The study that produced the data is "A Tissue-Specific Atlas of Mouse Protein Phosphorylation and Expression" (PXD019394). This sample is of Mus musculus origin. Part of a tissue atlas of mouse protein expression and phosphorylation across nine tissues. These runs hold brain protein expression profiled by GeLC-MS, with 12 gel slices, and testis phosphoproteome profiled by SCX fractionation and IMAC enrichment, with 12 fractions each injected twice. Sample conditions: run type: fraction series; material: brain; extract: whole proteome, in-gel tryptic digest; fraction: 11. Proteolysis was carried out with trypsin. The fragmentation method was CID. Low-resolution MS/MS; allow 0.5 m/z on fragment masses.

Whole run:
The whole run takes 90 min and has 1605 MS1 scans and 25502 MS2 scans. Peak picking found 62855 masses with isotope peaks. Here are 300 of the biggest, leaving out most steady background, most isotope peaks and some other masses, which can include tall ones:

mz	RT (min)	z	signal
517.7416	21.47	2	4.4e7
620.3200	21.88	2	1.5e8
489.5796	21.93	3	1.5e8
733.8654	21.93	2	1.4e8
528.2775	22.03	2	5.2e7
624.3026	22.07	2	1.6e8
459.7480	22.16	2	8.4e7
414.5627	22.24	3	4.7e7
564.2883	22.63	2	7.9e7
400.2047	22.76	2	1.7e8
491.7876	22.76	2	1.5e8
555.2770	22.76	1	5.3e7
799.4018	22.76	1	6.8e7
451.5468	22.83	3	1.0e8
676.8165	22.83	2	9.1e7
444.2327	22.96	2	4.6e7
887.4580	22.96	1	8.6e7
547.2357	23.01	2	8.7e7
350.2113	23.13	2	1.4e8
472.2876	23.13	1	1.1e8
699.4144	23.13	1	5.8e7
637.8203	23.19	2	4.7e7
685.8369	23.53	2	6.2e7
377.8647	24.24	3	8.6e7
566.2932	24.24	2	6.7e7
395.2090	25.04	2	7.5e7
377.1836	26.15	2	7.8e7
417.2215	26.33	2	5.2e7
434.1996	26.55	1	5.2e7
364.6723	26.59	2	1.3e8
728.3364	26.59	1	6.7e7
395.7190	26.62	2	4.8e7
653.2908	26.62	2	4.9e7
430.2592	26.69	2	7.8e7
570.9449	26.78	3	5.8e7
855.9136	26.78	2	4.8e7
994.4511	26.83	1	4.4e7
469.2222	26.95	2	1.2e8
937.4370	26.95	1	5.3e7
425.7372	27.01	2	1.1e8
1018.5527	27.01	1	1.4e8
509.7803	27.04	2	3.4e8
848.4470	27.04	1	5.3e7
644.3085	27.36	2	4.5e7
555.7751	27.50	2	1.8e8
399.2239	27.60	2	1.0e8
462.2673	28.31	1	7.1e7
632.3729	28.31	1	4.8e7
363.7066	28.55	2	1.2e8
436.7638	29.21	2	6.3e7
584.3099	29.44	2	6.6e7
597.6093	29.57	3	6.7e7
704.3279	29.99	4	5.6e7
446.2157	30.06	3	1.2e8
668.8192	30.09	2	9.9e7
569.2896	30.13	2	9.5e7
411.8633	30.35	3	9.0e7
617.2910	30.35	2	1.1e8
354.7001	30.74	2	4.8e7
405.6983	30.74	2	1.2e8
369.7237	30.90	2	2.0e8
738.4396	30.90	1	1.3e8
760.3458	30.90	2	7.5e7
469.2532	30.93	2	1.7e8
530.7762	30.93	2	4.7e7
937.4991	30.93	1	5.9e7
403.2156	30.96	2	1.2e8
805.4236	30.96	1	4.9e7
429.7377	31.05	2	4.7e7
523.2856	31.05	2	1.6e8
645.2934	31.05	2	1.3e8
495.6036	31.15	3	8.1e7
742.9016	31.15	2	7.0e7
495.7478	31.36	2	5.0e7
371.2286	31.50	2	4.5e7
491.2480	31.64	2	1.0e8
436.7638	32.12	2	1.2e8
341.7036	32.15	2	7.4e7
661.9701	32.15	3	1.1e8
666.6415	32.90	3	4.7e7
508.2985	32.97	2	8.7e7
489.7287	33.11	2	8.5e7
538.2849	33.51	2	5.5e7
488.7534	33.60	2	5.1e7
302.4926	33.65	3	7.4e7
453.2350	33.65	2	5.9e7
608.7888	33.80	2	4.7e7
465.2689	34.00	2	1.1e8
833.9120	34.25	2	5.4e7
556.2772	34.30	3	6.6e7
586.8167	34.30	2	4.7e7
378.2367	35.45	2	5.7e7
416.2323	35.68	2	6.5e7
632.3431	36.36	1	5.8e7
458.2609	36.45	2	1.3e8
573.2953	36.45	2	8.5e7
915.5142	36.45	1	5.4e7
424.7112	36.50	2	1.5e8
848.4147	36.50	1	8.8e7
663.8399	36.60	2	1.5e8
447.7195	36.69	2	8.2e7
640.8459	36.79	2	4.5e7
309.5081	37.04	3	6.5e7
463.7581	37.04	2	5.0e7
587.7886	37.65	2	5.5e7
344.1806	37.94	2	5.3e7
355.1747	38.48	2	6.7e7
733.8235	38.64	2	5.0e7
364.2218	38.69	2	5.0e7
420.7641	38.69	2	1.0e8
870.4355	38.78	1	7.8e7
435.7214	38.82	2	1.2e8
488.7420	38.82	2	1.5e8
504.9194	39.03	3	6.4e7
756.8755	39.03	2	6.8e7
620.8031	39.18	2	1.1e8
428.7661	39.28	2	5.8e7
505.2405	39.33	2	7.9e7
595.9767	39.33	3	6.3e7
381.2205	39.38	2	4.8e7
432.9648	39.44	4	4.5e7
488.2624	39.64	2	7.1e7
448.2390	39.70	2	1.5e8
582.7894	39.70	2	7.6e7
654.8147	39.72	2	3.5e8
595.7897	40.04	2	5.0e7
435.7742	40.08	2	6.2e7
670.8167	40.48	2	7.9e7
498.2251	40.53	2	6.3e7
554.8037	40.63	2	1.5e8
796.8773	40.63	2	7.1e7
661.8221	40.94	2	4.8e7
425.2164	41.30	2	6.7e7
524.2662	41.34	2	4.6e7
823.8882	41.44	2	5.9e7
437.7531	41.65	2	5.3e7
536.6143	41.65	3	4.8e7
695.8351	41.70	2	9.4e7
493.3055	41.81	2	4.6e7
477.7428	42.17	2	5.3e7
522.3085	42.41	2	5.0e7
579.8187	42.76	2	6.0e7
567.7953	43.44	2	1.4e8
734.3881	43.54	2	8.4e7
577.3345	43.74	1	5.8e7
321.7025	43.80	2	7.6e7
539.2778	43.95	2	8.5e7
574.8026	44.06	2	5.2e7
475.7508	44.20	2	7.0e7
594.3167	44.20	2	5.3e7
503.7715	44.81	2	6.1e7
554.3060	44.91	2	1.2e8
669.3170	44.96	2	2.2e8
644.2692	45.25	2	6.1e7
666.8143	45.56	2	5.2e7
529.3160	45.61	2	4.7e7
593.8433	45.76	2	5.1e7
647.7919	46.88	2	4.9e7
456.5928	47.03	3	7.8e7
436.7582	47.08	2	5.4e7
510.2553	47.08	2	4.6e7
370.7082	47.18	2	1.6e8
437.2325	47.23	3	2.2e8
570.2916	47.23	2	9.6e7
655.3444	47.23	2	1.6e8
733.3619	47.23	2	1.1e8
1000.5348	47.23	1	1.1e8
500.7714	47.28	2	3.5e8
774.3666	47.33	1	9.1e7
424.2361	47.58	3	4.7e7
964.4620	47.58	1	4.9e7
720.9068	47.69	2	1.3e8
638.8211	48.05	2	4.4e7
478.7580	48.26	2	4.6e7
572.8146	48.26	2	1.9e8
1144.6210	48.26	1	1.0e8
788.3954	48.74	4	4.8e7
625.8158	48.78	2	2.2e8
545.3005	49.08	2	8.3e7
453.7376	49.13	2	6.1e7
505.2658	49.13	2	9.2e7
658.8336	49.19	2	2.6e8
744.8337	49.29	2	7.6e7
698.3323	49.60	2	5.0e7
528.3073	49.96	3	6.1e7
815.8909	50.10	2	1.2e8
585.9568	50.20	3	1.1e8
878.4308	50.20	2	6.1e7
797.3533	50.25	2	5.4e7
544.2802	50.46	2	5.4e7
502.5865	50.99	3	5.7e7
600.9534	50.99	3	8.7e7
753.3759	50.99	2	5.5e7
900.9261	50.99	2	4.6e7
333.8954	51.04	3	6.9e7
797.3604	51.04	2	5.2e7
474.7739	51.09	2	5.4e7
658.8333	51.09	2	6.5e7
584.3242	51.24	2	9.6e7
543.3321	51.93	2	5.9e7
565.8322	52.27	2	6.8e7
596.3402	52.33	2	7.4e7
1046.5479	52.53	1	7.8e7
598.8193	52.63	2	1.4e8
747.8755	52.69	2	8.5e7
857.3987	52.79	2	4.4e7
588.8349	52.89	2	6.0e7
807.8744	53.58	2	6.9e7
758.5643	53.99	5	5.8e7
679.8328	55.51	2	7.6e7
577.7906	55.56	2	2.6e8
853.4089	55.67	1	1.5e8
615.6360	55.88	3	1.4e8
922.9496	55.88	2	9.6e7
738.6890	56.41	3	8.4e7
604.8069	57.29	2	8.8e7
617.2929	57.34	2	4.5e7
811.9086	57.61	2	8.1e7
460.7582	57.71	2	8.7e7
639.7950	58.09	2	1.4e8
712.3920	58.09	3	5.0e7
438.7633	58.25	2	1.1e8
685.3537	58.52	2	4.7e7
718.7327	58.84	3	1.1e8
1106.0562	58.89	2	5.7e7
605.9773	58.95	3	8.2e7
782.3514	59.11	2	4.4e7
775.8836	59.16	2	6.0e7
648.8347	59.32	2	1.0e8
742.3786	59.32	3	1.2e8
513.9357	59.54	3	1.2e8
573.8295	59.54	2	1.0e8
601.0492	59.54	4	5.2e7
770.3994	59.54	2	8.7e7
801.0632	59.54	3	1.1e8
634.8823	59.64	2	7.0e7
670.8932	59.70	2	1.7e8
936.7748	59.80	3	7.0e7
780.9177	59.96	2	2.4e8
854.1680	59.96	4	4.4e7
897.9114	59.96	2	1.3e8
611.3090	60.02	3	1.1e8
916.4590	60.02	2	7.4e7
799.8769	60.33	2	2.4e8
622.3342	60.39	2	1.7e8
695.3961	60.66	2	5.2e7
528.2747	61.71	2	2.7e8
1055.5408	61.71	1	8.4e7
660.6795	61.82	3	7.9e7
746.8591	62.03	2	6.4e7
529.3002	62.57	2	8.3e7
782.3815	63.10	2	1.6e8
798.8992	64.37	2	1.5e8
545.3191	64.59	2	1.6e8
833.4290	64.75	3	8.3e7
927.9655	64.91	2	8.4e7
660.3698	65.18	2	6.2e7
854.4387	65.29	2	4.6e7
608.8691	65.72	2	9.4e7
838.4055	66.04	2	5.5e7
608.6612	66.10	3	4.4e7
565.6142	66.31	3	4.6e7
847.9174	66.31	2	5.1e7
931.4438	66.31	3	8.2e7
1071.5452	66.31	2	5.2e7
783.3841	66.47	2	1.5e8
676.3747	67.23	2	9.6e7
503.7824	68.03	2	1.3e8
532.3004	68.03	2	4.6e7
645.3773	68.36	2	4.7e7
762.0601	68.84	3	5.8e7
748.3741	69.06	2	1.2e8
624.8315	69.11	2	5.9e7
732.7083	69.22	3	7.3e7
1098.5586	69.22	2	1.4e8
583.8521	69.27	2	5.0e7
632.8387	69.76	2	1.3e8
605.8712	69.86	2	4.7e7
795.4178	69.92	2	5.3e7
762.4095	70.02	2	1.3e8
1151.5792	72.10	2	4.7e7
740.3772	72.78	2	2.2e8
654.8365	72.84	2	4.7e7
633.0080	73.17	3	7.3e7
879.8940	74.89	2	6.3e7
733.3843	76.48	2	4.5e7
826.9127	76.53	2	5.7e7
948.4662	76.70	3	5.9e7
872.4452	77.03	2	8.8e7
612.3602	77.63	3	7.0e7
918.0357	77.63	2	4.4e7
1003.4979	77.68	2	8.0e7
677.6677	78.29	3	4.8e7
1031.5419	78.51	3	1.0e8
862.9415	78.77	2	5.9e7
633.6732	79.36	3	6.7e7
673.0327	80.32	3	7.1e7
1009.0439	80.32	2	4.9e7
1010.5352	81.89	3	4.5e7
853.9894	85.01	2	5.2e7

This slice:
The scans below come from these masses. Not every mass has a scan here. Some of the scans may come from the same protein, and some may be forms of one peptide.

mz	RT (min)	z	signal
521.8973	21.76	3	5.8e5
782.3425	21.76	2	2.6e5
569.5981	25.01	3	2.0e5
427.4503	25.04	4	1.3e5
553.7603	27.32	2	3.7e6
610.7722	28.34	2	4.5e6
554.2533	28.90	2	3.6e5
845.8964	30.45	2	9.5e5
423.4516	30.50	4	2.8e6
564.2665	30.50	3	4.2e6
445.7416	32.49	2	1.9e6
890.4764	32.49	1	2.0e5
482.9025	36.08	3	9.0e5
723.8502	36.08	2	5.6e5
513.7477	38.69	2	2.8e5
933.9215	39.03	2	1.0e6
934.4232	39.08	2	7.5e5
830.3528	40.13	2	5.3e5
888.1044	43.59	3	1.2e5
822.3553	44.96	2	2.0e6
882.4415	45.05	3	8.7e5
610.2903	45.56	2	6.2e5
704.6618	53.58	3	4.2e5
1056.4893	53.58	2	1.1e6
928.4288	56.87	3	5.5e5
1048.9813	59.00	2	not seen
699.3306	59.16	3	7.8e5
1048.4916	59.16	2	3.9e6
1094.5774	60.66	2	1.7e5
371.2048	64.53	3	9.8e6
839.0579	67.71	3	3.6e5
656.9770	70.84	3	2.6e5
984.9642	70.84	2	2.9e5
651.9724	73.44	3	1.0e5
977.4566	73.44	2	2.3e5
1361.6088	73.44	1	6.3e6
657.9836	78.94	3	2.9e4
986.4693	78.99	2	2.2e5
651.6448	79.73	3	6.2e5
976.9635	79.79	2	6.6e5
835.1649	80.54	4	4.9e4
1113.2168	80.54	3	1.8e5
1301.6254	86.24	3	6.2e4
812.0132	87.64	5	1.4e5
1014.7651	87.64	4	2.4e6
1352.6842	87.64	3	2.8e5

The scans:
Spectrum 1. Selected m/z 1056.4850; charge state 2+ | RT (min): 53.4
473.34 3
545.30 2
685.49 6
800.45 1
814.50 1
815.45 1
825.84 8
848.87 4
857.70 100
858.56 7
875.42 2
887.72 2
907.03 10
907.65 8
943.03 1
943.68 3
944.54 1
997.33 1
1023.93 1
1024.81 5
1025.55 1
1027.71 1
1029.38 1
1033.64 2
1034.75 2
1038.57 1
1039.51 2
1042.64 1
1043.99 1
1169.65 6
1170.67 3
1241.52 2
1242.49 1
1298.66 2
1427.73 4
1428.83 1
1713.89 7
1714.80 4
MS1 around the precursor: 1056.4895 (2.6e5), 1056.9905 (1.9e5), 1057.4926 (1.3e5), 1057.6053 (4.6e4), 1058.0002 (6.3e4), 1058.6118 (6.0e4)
Assignment: WIVPGGGM(ox)EPEEEPDGAAVR
Reliability: highly likely
Lower-ranked matches: -
Source protein: Diphosphoinositol polyphosphate phosphohydrolase 3-alpha (Nudt10, P0C027)
Marked peaks: 857.70 is y17 2+, 907.03 is y18 2+, 1713.89 is y17, 685.49 is y7, 1714.80 is y17 isotope, 473.34 is y5

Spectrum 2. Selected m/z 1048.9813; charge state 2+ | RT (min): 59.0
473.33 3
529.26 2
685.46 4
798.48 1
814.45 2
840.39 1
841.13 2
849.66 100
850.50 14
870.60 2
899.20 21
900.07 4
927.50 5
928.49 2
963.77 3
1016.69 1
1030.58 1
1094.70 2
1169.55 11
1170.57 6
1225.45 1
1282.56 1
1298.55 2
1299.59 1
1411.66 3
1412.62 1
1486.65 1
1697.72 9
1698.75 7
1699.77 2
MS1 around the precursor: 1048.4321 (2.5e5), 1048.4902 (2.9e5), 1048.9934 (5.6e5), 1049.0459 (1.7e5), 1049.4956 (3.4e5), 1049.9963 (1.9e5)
Assignment: WIVPGGGMEPEEEPDGAAVR selected as M+1
Reliability: about even
Lower-ranked matches: -
Source protein: Diphosphoinositol polyphosphate phosphohydrolase 3-alpha (Nudt10, P0C027), if the peptide is right
Marked peaks: 849.66 is y17 2+, 899.20 is y18 2+, 1169.55 is y11, 1697.72 is y17, 1698.75 is y17 isotope, 1170.57 is y11 isotope, 927.50 is b9, 685.46 is y7, 473.33 is y5, 928.49 is b9 isotope, 814.45 is y8, 798.48 is b8, 1282.56 is b12

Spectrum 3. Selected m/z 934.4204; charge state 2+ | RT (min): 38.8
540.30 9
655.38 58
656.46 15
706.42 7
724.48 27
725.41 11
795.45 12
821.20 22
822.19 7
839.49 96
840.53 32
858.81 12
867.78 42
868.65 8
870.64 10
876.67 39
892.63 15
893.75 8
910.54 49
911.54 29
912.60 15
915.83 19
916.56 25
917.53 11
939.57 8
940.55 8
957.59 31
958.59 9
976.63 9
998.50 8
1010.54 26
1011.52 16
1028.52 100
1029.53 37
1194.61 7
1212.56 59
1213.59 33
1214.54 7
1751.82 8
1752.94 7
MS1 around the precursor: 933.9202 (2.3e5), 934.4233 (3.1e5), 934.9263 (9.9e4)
Assignment: LGGSPTN(deam)GNSAAPSPPESEP selected as M+1
Reliability: about even
Lower-ranked matches: LGGSPTNGN(deam)SAAPSPPESEP selected as M+1, less likely
Source protein: Diphosphoinositol polyphosphate phosphohydrolase 3-alpha (Nudt10, P0C027), if the peptide is right
Marked peaks for the first candidate: 1028.52 is b12, 839.49 is y8, 1212.56 is b14, 655.38 is y6, 910.54 is y9, 1029.53 is b12 isotope, 1213.59 is b14 isotope, 840.53 is y8 isotope, 957.59 is b11, 911.54 is y9 isotope, 724.48 is y7-H2O, 1010.54 is b12-H2O, 656.46 is y6 isotope, 725.41 is y7-H2O isotope, 540.30 is y5-H2O, 958.59 is b11 isotope, 1751.82 is b19, 939.57 is b11-H2O, 1194.61 is b14-H2O, 1752.94 is b19 isotope

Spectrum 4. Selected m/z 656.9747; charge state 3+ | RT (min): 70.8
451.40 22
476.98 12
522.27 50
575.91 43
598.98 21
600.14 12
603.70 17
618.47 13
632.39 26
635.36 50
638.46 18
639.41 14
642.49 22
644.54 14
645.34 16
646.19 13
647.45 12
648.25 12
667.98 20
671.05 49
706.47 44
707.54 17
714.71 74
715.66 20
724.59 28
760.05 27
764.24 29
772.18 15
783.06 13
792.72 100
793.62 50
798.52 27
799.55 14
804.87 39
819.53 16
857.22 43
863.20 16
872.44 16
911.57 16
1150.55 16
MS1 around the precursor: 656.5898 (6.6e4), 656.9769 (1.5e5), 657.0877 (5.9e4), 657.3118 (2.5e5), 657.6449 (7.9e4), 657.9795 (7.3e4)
Assignment: DEC(cam)LQFTANALALAM(ox)ER
Reliability: almost certain
Lower-ranked matches: -
Source protein: Proteasome subunit beta type-6 (Psmb6, Q60692)
Marked peaks: 635.36 is y5, 522.27 is y4, 706.47 is y6, 575.91 is b10 2+, 724.59 is b13 2+, 760.05 is b14 2+, 632.39 is b11 2+, 451.40 is y3, 667.98 is b12 2+, 707.54 is y6 isotope, 863.20 is y15 2+, 1150.55 is b10, 819.53 is y7, 783.06 is y14 2+, 618.47 is y5-NH3 or a5

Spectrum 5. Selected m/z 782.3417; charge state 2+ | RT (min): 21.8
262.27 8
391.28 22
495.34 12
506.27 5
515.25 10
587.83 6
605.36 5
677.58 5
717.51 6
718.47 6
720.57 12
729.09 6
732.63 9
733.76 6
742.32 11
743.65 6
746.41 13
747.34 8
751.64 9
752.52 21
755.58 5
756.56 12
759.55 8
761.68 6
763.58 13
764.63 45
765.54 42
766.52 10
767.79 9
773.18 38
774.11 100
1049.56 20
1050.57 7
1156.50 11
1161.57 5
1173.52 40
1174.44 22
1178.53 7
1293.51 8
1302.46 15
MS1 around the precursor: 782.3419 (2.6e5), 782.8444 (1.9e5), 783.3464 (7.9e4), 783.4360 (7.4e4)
Assignment: NRDEGSYHVDESR
Reliability: almost certain
Lower-ranked matches: -
Source protein: Neurexin-1 (Nrxn1, Q9CS84)
Marked peaks: 1173.52 is b10, 773.18 is p-H2O 2+, 1174.44 is b10 isotope, 391.28 is y3, 1049.56 is y9, 1302.46 is b11, 742.32 is y6, 1156.50 is b10-NH3, 515.25 is b4, 262.27 is y2, 1293.51 is y11, 1050.57 is y9 isotope, 1178.53 is y10, 506.27 is y4, 605.36 is y5, 1161.57 is y10-NH3

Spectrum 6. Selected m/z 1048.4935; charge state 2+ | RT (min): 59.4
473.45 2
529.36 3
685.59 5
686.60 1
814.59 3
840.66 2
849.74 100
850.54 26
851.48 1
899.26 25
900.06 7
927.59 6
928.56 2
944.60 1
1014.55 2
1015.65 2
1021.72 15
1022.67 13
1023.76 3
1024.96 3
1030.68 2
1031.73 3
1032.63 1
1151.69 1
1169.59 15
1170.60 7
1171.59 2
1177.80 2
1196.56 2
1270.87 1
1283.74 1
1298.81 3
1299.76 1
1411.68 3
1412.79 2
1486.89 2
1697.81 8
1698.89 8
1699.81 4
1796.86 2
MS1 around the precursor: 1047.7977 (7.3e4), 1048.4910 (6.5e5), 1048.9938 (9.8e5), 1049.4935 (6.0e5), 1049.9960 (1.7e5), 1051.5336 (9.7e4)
Against scan 1, the neutral mass is about 15.98 Da lighter. Recurring here: scan 1's y5 and y7. Shifted by that mass, divided by the ion's charge: that scan's y17 to 1697.81, y17 2+ to 849.74, y18 2+ to 899.26.
Assignment: WIVPGGGMEPEEEPDGAAVR
Reliability: highly likely
Lower-ranked matches: -
Source protein: Diphosphoinositol polyphosphate phosphohydrolase 3-alpha (Nudt10, P0C027)
Marked peaks: 849.74 is y17 2+, 899.26 is y18 2+, 1169.59 is y11, 1697.81 is y17, 1698.89 is y17 isotope, 1170.60 is y11 isotope, 927.59 is b9, 685.59 is y7, 814.59 is y8, 1298.81 is y12, 473.45 is y5, 928.56 is b9 isotope, 686.60 is y7 isotope, 1151.69 is y11-H2O, 1299.76 is y12 isotope

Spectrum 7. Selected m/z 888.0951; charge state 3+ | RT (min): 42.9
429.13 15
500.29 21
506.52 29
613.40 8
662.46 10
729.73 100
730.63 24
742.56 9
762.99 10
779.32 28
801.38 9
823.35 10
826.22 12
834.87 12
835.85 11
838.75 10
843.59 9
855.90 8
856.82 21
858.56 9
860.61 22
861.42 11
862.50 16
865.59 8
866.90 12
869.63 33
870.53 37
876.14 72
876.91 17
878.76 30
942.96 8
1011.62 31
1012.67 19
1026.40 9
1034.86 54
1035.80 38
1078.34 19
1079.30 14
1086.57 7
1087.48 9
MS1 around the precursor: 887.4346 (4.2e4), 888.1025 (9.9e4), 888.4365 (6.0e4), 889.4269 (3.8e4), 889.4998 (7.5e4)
Assignment: EN(deam)DM(ox)SPSNNVVPIHVPPTTEN(deam)KPK
Reliability: about even
Lower-ranked matches: EN(deam)DM(ox)SPSNN(deam)VVPIHVPPTTENKPK, less likely; EN(deam)DM(ox)SPSN(deam)NVVPIHVPPTTENKPK, less likely; ENDM(ox)SPSNN(deam)VVPIHVPPTTEN(deam)KPK, less likely
Source protein: Ras-related protein Rab-11A (Rab11a, P62492), if the peptide is right
Marked peaks for the first candidate: 729.73 is y13 2+, 1034.86 is y19 2+, 779.32 is y14 2+, 826.22 is b15 2+, 1087.48 is b10-H2O, 865.59 is b16-H2O 2+, 942.96 is y17 2+

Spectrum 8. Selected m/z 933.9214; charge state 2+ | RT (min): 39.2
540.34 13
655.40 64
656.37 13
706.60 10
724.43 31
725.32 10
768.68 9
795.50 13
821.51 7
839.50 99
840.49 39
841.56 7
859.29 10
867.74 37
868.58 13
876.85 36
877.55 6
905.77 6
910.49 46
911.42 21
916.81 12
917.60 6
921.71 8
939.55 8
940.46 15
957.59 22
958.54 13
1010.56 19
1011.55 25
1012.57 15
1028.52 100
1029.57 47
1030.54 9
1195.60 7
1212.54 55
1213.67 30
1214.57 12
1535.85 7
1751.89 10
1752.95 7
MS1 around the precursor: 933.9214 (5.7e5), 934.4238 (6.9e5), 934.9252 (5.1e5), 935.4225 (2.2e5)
Assignment: LGGSPTN(deam)GNSAAPSPPESEP
Reliability: more likely than not
Lower-ranked matches: LGGSPTNGN(deam)SAAPSPPESEP, less likely
Source protein: Diphosphoinositol polyphosphate phosphohydrolase 3-alpha (Nudt10, P0C027), if the peptide is right
Marked peaks for the first candidate: 1028.52 is b12, 839.50 is y8, 655.40 is y6, 1212.54 is b14, 1029.57 is b12 isotope, 910.49 is y9, 840.49 is y8 isotope, 724.43 is y7-H2O, 1213.67 is b14 isotope, 1011.55 is b12-NH3, 957.59 is b11, 911.42 is y9 isotope, 1010.56 is b12-H2O, 1012.57 is b12-NH3 isotope, 940.46 is b11-NH3, 958.54 is b11 isotope, 540.34 is y5-H2O, 656.37 is y6 isotope, 725.32 is y7-H2O isotope, 1751.89 is b19, 939.55 is b11-H2O, 1195.60 is b14-NH3, 821.51 is y8-H2O, 1535.85 is b17, 1752.95 is b19 isotope

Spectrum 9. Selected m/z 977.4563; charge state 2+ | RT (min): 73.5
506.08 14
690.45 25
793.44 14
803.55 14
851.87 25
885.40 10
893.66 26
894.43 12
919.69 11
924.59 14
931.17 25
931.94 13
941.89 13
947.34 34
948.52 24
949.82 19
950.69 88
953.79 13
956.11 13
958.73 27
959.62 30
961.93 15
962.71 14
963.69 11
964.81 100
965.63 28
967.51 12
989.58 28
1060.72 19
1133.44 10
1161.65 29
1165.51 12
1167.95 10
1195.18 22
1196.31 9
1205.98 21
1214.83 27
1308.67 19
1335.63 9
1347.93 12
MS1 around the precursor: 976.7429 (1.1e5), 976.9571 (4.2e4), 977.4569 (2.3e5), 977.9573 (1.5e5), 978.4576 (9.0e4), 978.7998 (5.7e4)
Assignment: DEC(cam)LQFTAN(deam)ALALAMER
Reliability: highly likely
Lower-ranked matches: -
Source protein: Proteasome subunit beta type-6 (Psmb6, Q60692)
Marked peaks: 947.34 is b8-H2O, 1161.65 is y11, 989.58 is y9, 690.45 is y6, 948.52 is b8-H2O isotope, 1308.67 is y12, 1060.72 is y10, 803.55 is y7, 793.44 is b6, 894.43 is b7, 1335.63 is b12

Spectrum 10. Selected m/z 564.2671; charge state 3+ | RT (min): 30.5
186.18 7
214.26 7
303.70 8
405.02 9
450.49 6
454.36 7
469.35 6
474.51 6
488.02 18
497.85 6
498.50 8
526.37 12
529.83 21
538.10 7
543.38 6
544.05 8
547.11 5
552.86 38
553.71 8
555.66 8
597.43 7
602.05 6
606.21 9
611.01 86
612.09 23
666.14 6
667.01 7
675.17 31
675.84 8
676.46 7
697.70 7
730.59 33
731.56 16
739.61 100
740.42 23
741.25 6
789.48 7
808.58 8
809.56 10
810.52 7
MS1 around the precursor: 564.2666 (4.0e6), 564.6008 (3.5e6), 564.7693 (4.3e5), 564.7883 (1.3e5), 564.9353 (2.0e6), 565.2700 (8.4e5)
Assignment: NVEKPESVSDHMYR
Reliability: almost certain
Lower-ranked matches: -
Source protein: 5'-deoxynucleotidase HDDC2 (Hddc2, Q3SXD3)
Marked peaks: 739.61 is y12 2+, 611.01 is y10 2+, 730.59 is y12-H2O 2+, 675.17 is y11 2+, 526.37 is y13 3+, 405.02 is y6 2+, 606.21 is y4, 808.58 is y6, 303.70 is y4 2+, 186.18 is a2, 214.26 is b2, 497.85 is y8 2+, 469.35 is y3, 543.38 is b10 2+

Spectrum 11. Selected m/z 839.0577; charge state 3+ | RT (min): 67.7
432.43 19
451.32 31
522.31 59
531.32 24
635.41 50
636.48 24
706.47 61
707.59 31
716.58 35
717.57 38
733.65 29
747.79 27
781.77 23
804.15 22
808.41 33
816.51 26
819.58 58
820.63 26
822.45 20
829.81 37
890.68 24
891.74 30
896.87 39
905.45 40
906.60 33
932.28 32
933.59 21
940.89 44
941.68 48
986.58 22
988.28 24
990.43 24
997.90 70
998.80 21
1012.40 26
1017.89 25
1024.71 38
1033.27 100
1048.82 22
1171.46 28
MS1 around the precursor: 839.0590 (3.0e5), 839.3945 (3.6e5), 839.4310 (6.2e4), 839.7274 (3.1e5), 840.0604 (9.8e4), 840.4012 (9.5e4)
Against scan 4, this peptide measures about 546.25 Da heavier. Shared peaks include scan 4's y3, y4, y5, y6 and y7. Shifted by that mass, divided by the ion's charge: that scan's b11 2+ to 905.45 (b16 2+ here), b12 2+ to 940.89 (b17 2+ here), b13 2+ to 997.90 (b18 2+ here), b14 2+ to 1033.27 (b19 2+ here).
Assignment: EGMTKDEC(cam)LQFTANALALAM(ox)ER
Reliability: highly likely
Lower-ranked matches: -
Source protein: Proteasome subunit beta type-6 (Psmb6, Q60692)
Marked peaks: 1033.27 is b19 2+, 997.90 is b18 2+, 706.47 is y6, 522.31 is y4, 819.58 is y7, 635.41 is y5, 940.89 is b17 2+, 905.45 is b16 2+, 451.32 is y3, 707.59 is y6 isotope, 733.65 is y19 3+, 1171.46 is b21 2+, 820.63 is y7 isotope, 636.48 is y5 isotope, 890.68 is y8, 986.58 is y9-H2O

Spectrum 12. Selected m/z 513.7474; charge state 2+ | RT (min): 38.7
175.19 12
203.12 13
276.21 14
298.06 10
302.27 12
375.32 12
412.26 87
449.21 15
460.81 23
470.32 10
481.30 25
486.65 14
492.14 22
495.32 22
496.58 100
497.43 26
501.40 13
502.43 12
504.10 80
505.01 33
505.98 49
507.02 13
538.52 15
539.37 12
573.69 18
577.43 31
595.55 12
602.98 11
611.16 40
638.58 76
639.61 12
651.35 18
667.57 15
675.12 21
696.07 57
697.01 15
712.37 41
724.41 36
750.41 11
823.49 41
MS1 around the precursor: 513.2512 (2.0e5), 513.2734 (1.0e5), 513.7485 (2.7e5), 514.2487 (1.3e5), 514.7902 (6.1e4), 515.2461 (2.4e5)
Assignment: MAVM(ox)AMVTR selected as M+1
Reliability: highly likely
Lower-ranked matches: -
Source protein: 5'-deoxynucleotidase HDDC2 (Hddc2, Q3SXD3)
Marked peaks: 412.26 is y7 2+, 504.10 is p-H2O 2+, 823.49 is y7, 724.41 is y6, 577.43 is y5, 651.35 is b6, 449.21 is b4, 276.21 is y2, 203.12 is b2, 302.27 is b3, 375.32 is y3, 175.19 is y1 or a2, 750.41 is b7

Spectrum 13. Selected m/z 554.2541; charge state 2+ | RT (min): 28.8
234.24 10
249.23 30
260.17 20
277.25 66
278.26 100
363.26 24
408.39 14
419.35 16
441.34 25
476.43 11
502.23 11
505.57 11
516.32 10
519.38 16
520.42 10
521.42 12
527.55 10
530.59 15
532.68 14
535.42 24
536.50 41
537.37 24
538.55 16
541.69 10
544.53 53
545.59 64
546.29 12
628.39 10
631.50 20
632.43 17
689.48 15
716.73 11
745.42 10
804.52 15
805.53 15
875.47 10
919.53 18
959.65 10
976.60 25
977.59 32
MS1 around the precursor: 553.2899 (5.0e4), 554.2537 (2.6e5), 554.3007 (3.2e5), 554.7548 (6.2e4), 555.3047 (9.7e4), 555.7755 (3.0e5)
Assignment: MGDN(deam)NVIESK
Reliability: highly likely
Lower-ranked matches: -
Source protein: Dynactin subunit 6 (Dctn6, Q9WUB4)
Marked peaks: 545.59 is p-H2O 2+, 976.60 is y9, 363.26 is y3, 919.53 is y8, 419.35 is b4, 689.48 is y6, 804.52 is y7, 476.43 is y4, 234.24 is y2, 745.42 is b7, 516.32 is b5-NH3

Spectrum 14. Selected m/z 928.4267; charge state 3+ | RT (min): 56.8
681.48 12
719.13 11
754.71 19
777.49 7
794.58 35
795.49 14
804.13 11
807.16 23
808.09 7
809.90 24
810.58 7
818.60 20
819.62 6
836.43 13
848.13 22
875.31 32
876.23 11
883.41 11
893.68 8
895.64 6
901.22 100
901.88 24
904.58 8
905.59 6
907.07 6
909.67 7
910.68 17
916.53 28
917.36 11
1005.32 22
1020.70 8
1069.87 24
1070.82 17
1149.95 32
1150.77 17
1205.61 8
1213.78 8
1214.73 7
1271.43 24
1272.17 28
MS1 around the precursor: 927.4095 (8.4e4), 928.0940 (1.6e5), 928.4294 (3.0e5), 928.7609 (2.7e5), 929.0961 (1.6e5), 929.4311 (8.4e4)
Assignment: QLDQC(cam)EM(ox)ILQASEYEDLEN(deam)KPGR
Reliability: about even
Lower-ranked matches: QLDQC(cam)EM(ox)ILQASEYEDLENKPGR selected as M+1, less likely; QLDQC(cam)EM(ox)ILQ(deam)ASEYEDLENKPGR, less likely
Source protein: 5'-deoxynucleotidase HDDC2 (Hddc2, Q3SXD3)
Marked peaks for the first candidate: 875.31 is y15 2+, 1149.95 is y19 2+, 809.90 is y20 3+ or y14-H2O 2+, 1069.87 is y18 2+, 1271.43 is y21 2+, 1005.32 is y17 2+, 754.71 is y13 2+

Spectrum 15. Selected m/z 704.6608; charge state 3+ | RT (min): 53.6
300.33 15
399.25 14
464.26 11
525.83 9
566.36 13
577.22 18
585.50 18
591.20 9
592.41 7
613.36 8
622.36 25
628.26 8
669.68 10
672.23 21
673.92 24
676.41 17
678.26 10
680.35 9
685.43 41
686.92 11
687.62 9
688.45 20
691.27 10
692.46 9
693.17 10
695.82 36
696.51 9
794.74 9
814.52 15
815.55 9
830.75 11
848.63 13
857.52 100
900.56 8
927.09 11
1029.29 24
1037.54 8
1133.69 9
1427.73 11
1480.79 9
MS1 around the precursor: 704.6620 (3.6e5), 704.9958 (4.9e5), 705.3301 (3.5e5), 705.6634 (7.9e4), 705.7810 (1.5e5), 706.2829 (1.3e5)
Assignment: WIVPGGGM(ox)EPEEEPDGAAVR
Reliability: highly likely
Lower-ranked matches: -
Source protein: Diphosphoinositol polyphosphate phosphohydrolase 3-alpha (Nudt10, P0C027)
Marked peaks: 857.52 is y17 2+, 685.43 is y7, 585.50 is y11 2+ or b11 2+, 300.33 is b2, 814.52 is y8 or b8, 1427.73 is b13

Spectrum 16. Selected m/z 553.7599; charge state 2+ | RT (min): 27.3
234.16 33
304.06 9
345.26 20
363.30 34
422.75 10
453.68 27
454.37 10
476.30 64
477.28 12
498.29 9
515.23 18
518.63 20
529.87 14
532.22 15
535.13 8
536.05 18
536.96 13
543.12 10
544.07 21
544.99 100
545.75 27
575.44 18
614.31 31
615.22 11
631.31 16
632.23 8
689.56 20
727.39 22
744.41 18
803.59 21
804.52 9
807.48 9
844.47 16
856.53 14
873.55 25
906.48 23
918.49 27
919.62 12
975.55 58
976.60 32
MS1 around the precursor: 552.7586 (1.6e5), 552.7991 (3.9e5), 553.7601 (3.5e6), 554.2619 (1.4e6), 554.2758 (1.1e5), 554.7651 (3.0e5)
Against scan 13, this peptide measures about 0.99 Da lighter. Shared peaks include that scan's y2, y3, y4 and y6.
Assignment: MGDNNVIESK
Reliability: almost certain
Lower-ranked matches: -
Source protein: Dynactin subunit 6 (Dctn6, Q9WUB4)
Marked peaks: 544.99 is p-H2O 2+, 476.30 is y4, 975.55 is y9, 363.30 is y3, 234.16 is y2, 976.60 is y9 isotope, 614.31 is b6-NH3, 918.49 is y8, 873.55 is b8, 727.39 is b7-NH3, 803.59 is y7, 689.56 is y6, 345.26 is y3-H2O or y6 2+, 744.41 is b7, 515.23 is b5-NH3, 575.44 is y5, 631.31 is b6, 532.22 is b5, 477.28 is y4 isotope, 919.62 is y8 isotope, 615.22 is b6-NH3 isotope, 304.06 is b3, 804.52 is y7 isotope, 632.23 is b6 isotope

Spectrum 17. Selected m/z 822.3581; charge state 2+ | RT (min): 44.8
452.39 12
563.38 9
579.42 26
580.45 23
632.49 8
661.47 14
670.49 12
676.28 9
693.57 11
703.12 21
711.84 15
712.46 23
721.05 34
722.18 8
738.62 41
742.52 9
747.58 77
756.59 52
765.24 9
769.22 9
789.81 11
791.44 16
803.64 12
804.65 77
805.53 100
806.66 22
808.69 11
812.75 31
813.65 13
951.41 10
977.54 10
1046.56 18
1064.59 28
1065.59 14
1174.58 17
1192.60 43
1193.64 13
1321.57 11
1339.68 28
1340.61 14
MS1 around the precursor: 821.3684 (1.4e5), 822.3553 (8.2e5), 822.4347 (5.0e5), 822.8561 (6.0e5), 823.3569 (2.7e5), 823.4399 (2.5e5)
Assignment: EGMTKDEC(cam)LQFTAN
Reliability: almost certain
Lower-ranked matches: -
Source protein: Proteasome subunit beta type-6 (Psmb6, Q60692)
Marked peaks: 756.59 is b13 2+, 1192.60 is b10, 721.05 is b12 2+, 1339.68 is b11, 1064.59 is b9, 1046.56 is b9-H2O, 1174.58 is b10-H2O, 791.44 is b7, 1065.59 is b9 isotope, 1340.61 is b11 isotope, 1193.64 is b10 isotope, 452.39 is y4, 670.49 is b11 2+, 1321.57 is b11-H2O, 693.57 is y6, 951.41 is b8, 563.38 is y5-NH3

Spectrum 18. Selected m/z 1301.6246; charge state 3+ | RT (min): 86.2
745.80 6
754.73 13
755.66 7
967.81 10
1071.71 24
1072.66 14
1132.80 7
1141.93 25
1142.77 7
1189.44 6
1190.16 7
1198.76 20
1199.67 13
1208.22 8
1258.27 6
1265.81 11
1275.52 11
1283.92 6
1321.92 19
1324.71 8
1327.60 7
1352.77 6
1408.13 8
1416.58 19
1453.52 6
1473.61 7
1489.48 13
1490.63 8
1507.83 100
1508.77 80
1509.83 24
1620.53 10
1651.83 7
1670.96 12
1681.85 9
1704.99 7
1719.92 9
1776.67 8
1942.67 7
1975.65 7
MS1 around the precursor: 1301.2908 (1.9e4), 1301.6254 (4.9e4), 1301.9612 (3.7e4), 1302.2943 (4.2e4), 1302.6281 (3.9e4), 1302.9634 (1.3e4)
Assignment: NVILTSGC(cam)IIGAC(cam)C(cam)SLN(deam)TFEAIPENTVIYGADC(cam)LR
Reliability: about even
Lower-ranked matches: NVILTSGC(cam)IIGAC(cam)C(cam)SLNTFEAIPEN(deam)TVIYGADC(cam)LR, less likely
Source protein: Dynactin subunit 6 (Dctn6, Q9WUB4), if the peptide is right
Marked peaks for the first candidate: 1507.83 is y13, 1508.77 is y13 isotope, 1141.93 is b21 2+, 1071.71 is b10, 1198.76 is b22 2+, 1416.58 is y25 2+, 1072.66 is b10 isotope, 754.73 is y13 2+, 1670.96 is b31 2+, 1719.92 is b16, 1681.85 is y30 2+, 1473.61 is y26 2+, 1352.77 is y23 2+

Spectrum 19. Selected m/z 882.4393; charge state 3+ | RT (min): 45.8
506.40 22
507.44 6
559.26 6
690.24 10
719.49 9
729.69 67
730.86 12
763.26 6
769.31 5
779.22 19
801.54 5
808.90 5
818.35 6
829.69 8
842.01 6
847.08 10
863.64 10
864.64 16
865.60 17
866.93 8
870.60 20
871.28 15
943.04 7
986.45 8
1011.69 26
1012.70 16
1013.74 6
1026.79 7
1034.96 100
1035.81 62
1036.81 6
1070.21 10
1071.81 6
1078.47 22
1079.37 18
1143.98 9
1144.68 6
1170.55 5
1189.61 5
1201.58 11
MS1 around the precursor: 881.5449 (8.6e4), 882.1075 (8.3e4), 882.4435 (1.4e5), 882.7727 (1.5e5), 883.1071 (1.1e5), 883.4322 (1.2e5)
Assignment: ENDMSPSNNVVPIHVPPTTEN(deam)KPK
Reliability: about even
Lower-ranked matches: ENDMSPSNN(deam)VVPIHVPPTTENKPK, less likely; ENDMSPSN(deam)NVVPIHVPPTTENKPK, less likely
Source protein: Ras-related protein Rab-11A (Rab11a, P62492), if the peptide is right
Marked peaks for the first candidate: 1034.96 is y19 2+, 729.69 is y13 2+, 1078.47 is y20 2+, 1201.58 is b22 2+ or y22 2+, 719.49 is y20 3+, 1143.98 is y21 2+, 986.45 is y18 2+, 943.04 is y17 2+, 763.26 is y21 3+, 818.35 is y7, 559.26 is b5-H2O, 1170.55 is b11-NH3

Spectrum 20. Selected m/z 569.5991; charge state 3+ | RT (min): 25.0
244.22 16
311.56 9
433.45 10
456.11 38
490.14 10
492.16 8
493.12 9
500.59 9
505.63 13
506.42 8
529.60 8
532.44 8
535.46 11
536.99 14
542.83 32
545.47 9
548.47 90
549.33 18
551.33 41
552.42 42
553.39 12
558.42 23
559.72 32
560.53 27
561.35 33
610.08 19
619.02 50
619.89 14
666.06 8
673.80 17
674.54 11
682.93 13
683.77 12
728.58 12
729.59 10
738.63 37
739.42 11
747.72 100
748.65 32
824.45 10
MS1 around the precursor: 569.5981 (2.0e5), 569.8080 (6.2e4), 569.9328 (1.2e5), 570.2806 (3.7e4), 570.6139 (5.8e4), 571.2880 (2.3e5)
Against scan 10, the neutral mass is about 16.00 Da heavier. Shifted by that mass, divided by the ion's charge: that scan's y6 to 824.45, y8 2+ to 505.63, y10 2+ to 619.02, y11 2+ to 682.93, y12 2+ to 747.72.
Assignment: NVEKPESVSDHM(ox)YR
Reliability: highly likely
Lower-ranked matches: -
Source protein: 5'-deoxynucleotidase HDDC2 (Hddc2, Q3SXD3)
Marked peaks: 747.72 is y12 2+, 619.02 is y10 2+, 551.33 is b5-NH3, 682.93 is y11 2+, 505.63 is y8 2+, 824.45 is y6, 433.45 is b8-H2O 2+

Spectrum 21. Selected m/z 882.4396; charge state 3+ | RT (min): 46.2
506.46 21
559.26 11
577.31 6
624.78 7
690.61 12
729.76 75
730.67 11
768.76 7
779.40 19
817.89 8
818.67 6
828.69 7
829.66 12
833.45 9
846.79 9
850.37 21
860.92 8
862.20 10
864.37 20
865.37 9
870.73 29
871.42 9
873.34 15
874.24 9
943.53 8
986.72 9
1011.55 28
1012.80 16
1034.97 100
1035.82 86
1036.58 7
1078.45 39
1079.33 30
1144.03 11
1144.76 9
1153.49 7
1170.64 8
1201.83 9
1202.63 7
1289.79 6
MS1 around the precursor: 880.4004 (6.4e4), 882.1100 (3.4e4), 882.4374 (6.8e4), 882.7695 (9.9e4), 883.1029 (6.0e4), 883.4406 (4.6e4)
Assignment: ENDMSPSNNVVPIHVPPTTEN(deam)KPK
Reliability: about even
Lower-ranked matches: ENDMSPSNN(deam)VVPIHVPPTTENKPK, less likely; ENDMSPSN(deam)NVVPIHVPPTTENKPK, less likely
Source protein: Ras-related protein Rab-11A (Rab11a, P62492), if the peptide is right
Marked peaks for the first candidate: 1034.97 is y19 2+, 729.76 is y13 2+, 1078.45 is y20 2+, 779.40 is y14 2+, 690.61 is y19 3+ or b13-H2O 2+, 559.26 is b5-H2O, 1144.03 is y21 2+, 986.72 is y18 2+, 1201.83 is y22 2+ or b22 2+, 1170.64 is b11-NH3, 624.78 is y11 2+, 577.31 is b5

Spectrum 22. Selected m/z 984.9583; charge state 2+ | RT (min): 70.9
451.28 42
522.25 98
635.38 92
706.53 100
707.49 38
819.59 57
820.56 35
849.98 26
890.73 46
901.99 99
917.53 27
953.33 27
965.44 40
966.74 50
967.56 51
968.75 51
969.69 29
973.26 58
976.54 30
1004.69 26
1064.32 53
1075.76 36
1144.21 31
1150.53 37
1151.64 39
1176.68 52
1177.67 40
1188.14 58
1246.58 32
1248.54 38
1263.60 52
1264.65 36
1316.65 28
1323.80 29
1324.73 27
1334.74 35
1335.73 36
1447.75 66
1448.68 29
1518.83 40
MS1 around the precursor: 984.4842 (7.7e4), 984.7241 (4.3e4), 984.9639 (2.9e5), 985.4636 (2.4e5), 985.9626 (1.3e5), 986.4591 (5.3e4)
Same neutral mass as scan 4, in a different charge state and at about the same time. The peaks in common include scan 4's b10, y3, y4, y5, y6 and y7.
Assignment: DEC(cam)LQFTANALALAM(ox)ER
Reliability: almost certain
Lower-ranked matches: -
Source protein: Proteasome subunit beta type-6 (Psmb6, Q60692)
Marked peaks: 706.53 is y6, 522.25 is y4, 635.38 is y5, 1447.75 is b13, 819.59 is y7, 1176.68 is y11, 1263.60 is b11, 890.73 is y8, 451.28 is y3, 1518.83 is b14, 1177.67 is y11 isotope, 965.44 is b8, 707.49 is y6 isotope, 1150.53 is b10, 1335.73 is b12 isotope, 1264.65 is b11 isotope, 1075.76 is y10, 1334.74 is b12, 820.56 is y7 isotope, 1323.80 is y12, 1448.68 is b13 isotope, 1316.65 is b12-H2O, 1324.73 is y12 isotope, 1004.69 is y9

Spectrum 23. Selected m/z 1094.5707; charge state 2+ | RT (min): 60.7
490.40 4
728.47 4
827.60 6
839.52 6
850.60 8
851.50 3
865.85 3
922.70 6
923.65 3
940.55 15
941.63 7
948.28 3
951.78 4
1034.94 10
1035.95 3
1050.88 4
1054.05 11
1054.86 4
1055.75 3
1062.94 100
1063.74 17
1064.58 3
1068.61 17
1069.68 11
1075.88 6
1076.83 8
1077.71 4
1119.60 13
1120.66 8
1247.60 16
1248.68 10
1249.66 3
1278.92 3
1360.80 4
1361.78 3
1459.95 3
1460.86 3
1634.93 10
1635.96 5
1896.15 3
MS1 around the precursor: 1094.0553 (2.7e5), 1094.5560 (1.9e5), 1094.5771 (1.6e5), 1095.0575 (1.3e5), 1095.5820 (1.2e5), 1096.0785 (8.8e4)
Assignment: VQTERPQPQTLQLDFLM(ox)K
Reliability: highly likely
Lower-ranked matches: -
Source protein: Dynactin subunit 6 (Dctn6, Q9WUB4)
Marked peaks: 1634.93 is b14, 839.52 is b7, 1635.96 is b14 isotope, 1278.92 is b11, 865.85 is y14 2+, 1460.86 is y12-NH3, 1459.95 is y12-H2O

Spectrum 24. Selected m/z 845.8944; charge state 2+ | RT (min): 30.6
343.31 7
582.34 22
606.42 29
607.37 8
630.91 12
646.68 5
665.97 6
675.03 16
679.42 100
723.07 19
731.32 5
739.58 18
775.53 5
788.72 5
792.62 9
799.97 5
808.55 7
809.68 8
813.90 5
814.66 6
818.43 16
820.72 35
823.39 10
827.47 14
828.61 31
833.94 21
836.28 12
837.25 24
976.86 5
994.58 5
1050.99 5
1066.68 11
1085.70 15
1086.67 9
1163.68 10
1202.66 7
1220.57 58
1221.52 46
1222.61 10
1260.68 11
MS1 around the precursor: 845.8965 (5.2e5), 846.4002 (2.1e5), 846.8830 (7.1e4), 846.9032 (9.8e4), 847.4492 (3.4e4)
The same neutral mass as scan 10, at another charge and at about the same time. The peaks in common include that scan's y4, y6, y11 2+ and y12 2+.
Assignment: NVEKPESVSDHMYR
Reliability: almost certain
Lower-ranked matches: -
Source protein: 5'-deoxynucleotidase HDDC2 (Hddc2, Q3SXD3)
Marked peaks: 679.42 is b6-H2O, 1220.57 is y10, 1221.52 is y10 isotope, 606.42 is y4, 837.25 is p-H2O 2+, 739.58 is y12 2+, 675.03 is y11 2+, 1085.70 is b10, 1086.67 is b10 isotope, 607.37 is y4 isotope, 1202.66 is y10-H2O, 343.31 is b3, 808.55 is y6, 665.97 is y11-H2O 2+, 994.58 is y8

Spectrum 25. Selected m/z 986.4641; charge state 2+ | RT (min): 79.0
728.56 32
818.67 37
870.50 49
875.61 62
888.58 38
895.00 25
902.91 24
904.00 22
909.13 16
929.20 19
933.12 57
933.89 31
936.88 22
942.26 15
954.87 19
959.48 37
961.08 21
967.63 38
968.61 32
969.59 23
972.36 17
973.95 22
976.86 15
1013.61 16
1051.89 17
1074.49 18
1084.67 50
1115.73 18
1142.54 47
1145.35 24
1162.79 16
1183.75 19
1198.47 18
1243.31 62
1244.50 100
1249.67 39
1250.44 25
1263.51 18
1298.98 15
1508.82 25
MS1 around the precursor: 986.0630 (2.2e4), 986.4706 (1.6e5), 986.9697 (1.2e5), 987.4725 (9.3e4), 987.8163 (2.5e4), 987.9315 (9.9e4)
Assignment: SGSAADTQAVADAVTYQLGF
Reliability: highly likely
Lower-ranked matches: -
Source protein: Proteasome subunit beta type-6 (Psmb6, Q60692)
Marked peaks: 1244.50 is b14, 1084.67 is y10, 870.50 is b10-H2O, 888.58 is b10, 959.48 is b11, 728.56 is y6, 1508.82 is b16, 1183.75 is y11, 1074.49 is b12, 1013.61 is y9

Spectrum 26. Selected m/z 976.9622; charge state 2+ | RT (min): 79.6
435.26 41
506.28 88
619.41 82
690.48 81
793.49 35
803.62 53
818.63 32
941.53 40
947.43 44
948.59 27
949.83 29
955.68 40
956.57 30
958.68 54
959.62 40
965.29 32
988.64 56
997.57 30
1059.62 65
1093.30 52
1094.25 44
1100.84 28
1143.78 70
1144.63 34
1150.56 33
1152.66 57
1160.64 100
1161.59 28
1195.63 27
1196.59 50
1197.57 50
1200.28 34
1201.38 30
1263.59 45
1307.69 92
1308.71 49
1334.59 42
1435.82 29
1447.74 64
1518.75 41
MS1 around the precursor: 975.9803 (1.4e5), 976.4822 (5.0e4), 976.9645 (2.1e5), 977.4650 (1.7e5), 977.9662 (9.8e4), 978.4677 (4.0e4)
Relative to scan 9, the neutral mass is about 0.99 Da lighter. The peaks in common include that scan's b6, y6 and y7.
Assignment: DEC(cam)LQFTANALALAMER
Reliability: almost certain
Lower-ranked matches: -
Source protein: Proteasome subunit beta type-6 (Psmb6, Q60692)
Marked peaks: 1160.64 is y11, 1307.69 is y12, 506.28 is y4, 619.41 is y5, 690.48 is y6, 1059.62 is y10, 1447.74 is b13, 988.64 is y9, 803.62 is y7, 1308.71 is y12 isotope, 1263.59 is b11, 947.43 is b8-H2O, 1334.59 is b12, 435.26 is y3, 1518.75 is b14, 793.49 is b6, 1150.56 is b10, 1435.82 is y13, 1161.59 is y11 isotope, 948.59 is b8-H2O isotope

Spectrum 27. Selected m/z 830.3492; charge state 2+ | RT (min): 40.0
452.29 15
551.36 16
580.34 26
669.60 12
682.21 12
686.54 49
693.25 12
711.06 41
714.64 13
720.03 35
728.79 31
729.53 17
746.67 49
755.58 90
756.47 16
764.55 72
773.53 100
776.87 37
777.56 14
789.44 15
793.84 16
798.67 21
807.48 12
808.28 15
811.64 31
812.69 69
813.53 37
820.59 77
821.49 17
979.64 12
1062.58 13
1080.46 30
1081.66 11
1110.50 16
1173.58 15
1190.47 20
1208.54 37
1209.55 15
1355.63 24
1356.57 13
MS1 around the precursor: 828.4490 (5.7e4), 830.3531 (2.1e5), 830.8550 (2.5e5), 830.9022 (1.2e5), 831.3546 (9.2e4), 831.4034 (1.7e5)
Compared with scan 17, this peptide measures about 15.98 Da heavier. The peaks in common include that scan's y4 and y6. Moved by the same mass, divided by the ion's charge: that scan's b7 to 807.48, b9 to 1080.46, b10 to 1208.54, b11 to 1355.63, b13 2+ to 764.55.
Assignment: EGM(ox)TKDEC(cam)LQFTAN
Reliability: almost certain
Lower-ranked matches: -
Source protein: Proteasome subunit beta type-6 (Psmb6, Q60692)
Marked peaks: 764.55 is b13 2+, 1208.54 is b10, 1080.46 is b9, 580.34 is y5, 1355.63 is b11, 1190.47 is b10-H2O, 452.29 is y4, 789.44 is b7-H2O, 1209.55 is b10 isotope, 1062.58 is b9-H2O, 1356.57 is b11 isotope, 807.48 is b7, 693.25 is y6

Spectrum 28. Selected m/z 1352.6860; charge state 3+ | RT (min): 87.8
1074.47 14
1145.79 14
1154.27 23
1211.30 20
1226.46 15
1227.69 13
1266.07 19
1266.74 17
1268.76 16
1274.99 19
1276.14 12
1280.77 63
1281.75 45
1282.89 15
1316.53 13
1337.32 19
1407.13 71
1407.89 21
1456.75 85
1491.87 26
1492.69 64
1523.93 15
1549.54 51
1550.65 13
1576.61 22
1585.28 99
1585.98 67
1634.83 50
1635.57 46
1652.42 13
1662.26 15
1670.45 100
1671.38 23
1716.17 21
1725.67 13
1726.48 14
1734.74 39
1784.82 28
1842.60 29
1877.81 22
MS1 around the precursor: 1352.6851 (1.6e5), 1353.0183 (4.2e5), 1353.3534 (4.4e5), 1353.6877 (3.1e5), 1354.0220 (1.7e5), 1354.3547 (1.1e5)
Assignment: SGSAADTQAVADAVTYQLGFHSIELNEPPLVHTAASLFK
Reliability: highly likely
Lower-ranked matches: -
Source protein: Proteasome subunit beta type-6 (Psmb6, Q60692)
Marked peaks: 1585.28 is y29 2+, 1456.75 is y26 2+, 1407.13 is y25 2+, 1280.77 is y12, 1549.54 is y28 2+, 1634.83 is y30 2+, 1281.75 is y12 isotope, 1784.82 is y33 2+, 1491.87 is y27 2+, 1154.27 is y21 2+, 1877.81 is y35 2+, 1274.99 is y23 2+, 1523.93 is y14, 1226.46 is b14-H2O, 1074.47 is b12

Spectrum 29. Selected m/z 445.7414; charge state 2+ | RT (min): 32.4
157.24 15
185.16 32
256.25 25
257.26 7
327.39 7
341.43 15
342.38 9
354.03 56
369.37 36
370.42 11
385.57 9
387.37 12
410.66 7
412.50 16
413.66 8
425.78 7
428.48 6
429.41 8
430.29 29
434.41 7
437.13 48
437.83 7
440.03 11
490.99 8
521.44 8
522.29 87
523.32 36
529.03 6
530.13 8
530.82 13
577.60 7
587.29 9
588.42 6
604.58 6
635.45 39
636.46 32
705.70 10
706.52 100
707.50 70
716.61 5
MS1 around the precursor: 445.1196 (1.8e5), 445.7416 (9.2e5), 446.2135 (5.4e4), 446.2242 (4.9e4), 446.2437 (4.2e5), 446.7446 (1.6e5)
Against scan 22, the neutral mass is about 1078.43 Da lighter. Shared peaks include scan 22's y4, y5 and y6. Moved by the same mass: that scan's b11 to 185.16 (b2 here), b12 to 256.25 (b3 here), b13 to 369.37 (b4 here).
Assignment: ALALAM(ox)ER
Reliability: almost certain
Lower-ranked matches: -
Source protein: Proteasome subunit beta type-6 (Psmb6, Q60692)
Marked peaks: 706.52 is y6, 522.29 is y4, 354.03 is y6 2+, 437.13 is p-H2O 2+, 635.45 is y5, 523.32 is y4 isotope, 369.37 is b4, 185.16 is b2, 256.25 is b3, 157.24 is a2 or y1-H2O, 370.42 is b4 isotope, 587.29 is b6, 716.61 is b7

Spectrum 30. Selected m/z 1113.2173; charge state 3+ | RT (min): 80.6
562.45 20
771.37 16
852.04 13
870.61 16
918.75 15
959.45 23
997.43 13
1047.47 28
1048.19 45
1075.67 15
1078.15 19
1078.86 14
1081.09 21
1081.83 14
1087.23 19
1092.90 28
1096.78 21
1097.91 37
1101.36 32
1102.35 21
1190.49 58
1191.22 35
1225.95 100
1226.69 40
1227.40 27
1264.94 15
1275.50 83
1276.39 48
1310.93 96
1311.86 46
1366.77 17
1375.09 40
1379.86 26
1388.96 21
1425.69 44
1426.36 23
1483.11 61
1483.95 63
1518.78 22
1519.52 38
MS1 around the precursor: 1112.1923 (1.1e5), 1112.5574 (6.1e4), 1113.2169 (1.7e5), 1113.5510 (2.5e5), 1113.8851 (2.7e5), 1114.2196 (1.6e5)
Against scan 28, this peptide measures about 718.41 Da lighter. Shifted by that mass, divided by the ion's charge: scan 28's y12 to 562.45 (y5 here), y28 2+ to 1190.49 (y21 2+ here), y29 2+ to 1225.95 (y22 2+ here), y30 2+ to 1275.50 (y23 2+ here), y33 2+ to 1425.69 (y26 2+ here).
Assignment: SGSAADTQAVADAVTYQLGFHSIELNEPPLVH
Reliability: highly likely
Lower-ranked matches: -
Source protein: Proteasome subunit beta type-6 (Psmb6, Q60692)
Marked peaks: 1225.95 is y22 2+, 1310.93 is y24 2+, 1275.50 is y23 2+, 1483.11 is y27 2+, 1190.49 is y21 2+, 1425.69 is y26 2+, 1375.09 is y25 2+, 1047.47 is y9, 1227.40 is b14-NH3, 1379.86 is b27-H2O 2+, 959.45 is b11, 1388.96 is b27 2+, 562.45 is y5, 1366.77 is y12-H2O, 771.37 is b9-H2O, 918.75 is y8, 997.43 is y17 2+

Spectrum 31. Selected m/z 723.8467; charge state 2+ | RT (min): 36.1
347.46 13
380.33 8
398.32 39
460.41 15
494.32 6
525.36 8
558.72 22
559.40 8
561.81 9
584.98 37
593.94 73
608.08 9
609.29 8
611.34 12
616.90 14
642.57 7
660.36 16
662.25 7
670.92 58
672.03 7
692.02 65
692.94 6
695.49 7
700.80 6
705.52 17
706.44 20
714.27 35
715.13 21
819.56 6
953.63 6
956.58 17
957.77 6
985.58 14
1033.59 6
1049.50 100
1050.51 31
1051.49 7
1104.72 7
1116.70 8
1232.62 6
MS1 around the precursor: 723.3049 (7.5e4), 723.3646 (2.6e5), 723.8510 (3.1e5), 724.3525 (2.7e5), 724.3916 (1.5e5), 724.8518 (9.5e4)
Assignment: FLHPEVTEAM(ox)EK
Reliability: highly likely
Lower-ranked matches: -
Source protein: Ubiquitin-like protein 4A (Ubl4a, P21126)
Marked peaks: 1049.50 is y9, 593.94 is y10 2+, 398.32 is b3, 584.98 is y10-H2O 2+, 1050.51 is y9 isotope, 706.44 is y6-H2O or b6-NH3, 705.52 is b6-H2O, 380.33 is b3-H2O, 525.36 is y9 2+, 695.49 is a6, 953.63 is b8, 494.32 is y4

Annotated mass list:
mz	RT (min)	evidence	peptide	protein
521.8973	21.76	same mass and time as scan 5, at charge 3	NRDEGSYHVDESR	Nrxn1
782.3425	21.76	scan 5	NRDEGSYHVDESR	Nrxn1
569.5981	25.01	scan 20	NVEKPESVSDHM(ox)YR	Hddc2
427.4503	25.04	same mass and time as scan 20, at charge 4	NVEKPESVSDHM(ox)YR	Hddc2
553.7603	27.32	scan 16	MGDNNVIESK	Dctn6
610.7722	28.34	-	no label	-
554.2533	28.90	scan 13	MGDN(deam)NVIESK	Dctn6
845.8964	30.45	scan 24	NVEKPESVSDHMYR	Hddc2
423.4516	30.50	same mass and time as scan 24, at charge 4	NVEKPESVSDHMYR	Hddc2
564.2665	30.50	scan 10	NVEKPESVSDHMYR	Hddc2
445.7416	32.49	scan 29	ALALAM(ox)ER	Psmb6
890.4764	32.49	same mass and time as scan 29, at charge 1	ALALAM(ox)ER	Psmb6
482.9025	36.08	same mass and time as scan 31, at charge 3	FLHPEVTEAM(ox)EK	Ubl4a
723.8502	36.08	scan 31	FLHPEVTEAM(ox)EK	Ubl4a
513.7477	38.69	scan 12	MAVM(ox)AMVTR selected as M+1	Hddc2
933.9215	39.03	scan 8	LGGSPTN(deam)GNSAAPSPPESEP (uncertain)	Nudt10, if the peptide is right
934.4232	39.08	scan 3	LGGSPTN(deam)GNSAAPSPPESEP selected as M+1 (uncertain)	Nudt10, if the peptide is right
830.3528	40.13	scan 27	EGM(ox)TKDEC(cam)LQFTAN	Psmb6
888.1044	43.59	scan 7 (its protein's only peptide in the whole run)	EN(deam)DM(ox)SPSNNVVPIHVPPTTEN(deam)KPK (only a guess)	Rab11a, if the peptide is right (rests on one peptide)
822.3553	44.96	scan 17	EGMTKDEC(cam)LQFTAN	Psmb6
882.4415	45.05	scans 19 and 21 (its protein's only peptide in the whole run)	ENDMSPSNNVVPIHVPPTTEN(deam)KPK (only a guess)	Rab11a, if the peptide is right (rests on one peptide)
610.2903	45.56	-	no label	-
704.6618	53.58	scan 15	WIVPGGGM(ox)EPEEEPDGAAVR	Nudt10
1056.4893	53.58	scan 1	WIVPGGGM(ox)EPEEEPDGAAVR	Nudt10
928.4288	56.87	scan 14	QLDQC(cam)EM(ox)ILQASEYEDLEN(deam)KPGR (uncertain)	Hddc2
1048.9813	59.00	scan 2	WIVPGGGMEPEEEPDGAAVR selected as M+1 (only a guess)	Nudt10, if the peptide is right
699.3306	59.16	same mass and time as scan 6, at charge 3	WIVPGGGMEPEEEPDGAAVR	Nudt10
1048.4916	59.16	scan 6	WIVPGGGMEPEEEPDGAAVR	Nudt10
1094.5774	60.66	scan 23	VQTERPQPQTLQLDFLM(ox)K	Dctn6
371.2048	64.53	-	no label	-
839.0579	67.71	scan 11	EGMTKDEC(cam)LQFTANALALAM(ox)ER	Psmb6
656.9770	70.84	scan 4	DEC(cam)LQFTANALALAM(ox)ER	Psmb6
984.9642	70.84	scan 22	DEC(cam)LQFTANALALAM(ox)ER	Psmb6
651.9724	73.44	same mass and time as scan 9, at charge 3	DEC(cam)LQFTAN(deam)ALALAMER	Psmb6
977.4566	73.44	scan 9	DEC(cam)LQFTAN(deam)ALALAMER	Psmb6
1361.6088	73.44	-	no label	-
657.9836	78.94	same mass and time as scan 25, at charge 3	SGSAADTQAVADAVTYQLGF	Psmb6
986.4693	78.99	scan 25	SGSAADTQAVADAVTYQLGF	Psmb6
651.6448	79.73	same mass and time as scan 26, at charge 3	DEC(cam)LQFTANALALAMER	Psmb6
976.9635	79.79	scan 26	DEC(cam)LQFTANALALAMER	Psmb6
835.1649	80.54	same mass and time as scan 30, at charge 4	SGSAADTQAVADAVTYQLGFHSIELNEPPLVH	Psmb6
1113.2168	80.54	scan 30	SGSAADTQAVADAVTYQLGFHSIELNEPPLVH	Psmb6
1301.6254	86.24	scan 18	NVILTSGC(cam)IIGAC(cam)C(cam)SLN(deam)TFEAIPENTVIYGADC(cam)LR (only a guess)	Dctn6, if the peptide is right
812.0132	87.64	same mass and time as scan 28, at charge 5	SGSAADTQAVADAVTYQLGFHSIELNEPPLVHTAASLFK	Psmb6
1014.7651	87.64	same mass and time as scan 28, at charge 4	SGSAADTQAVADAVTYQLGFHSIELNEPPLVHTAASLFK	Psmb6
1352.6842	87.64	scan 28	SGSAADTQAVADAVTYQLGFHSIELNEPPLVHTAASLFK	Psmb6

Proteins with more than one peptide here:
- Scans 4, 9, 11, 17, 22, 25, 26, 27, 28, 29 and 30: 7 peptides of Proteasome subunit beta type-6 (Psmb6, Q60692). These scans cover residues 79-117 and 178-199 of its 238 residues.
- Scans 10, 12, 14, 20 and 24: 3 peptides of 5'-deoxynucleotidase HDDC2 (Hddc2, Q3SXD3). These scans cover residues 34-56 and 136-158 of its 199 residues.
- Scans 13, 16 and 23: 2 peptides of Dynactin subunit 6 (Dctn6, Q9WUB4). These scans cover residues 101-110 and 152-169 of its 190 residues. Scan 18 may belong here too.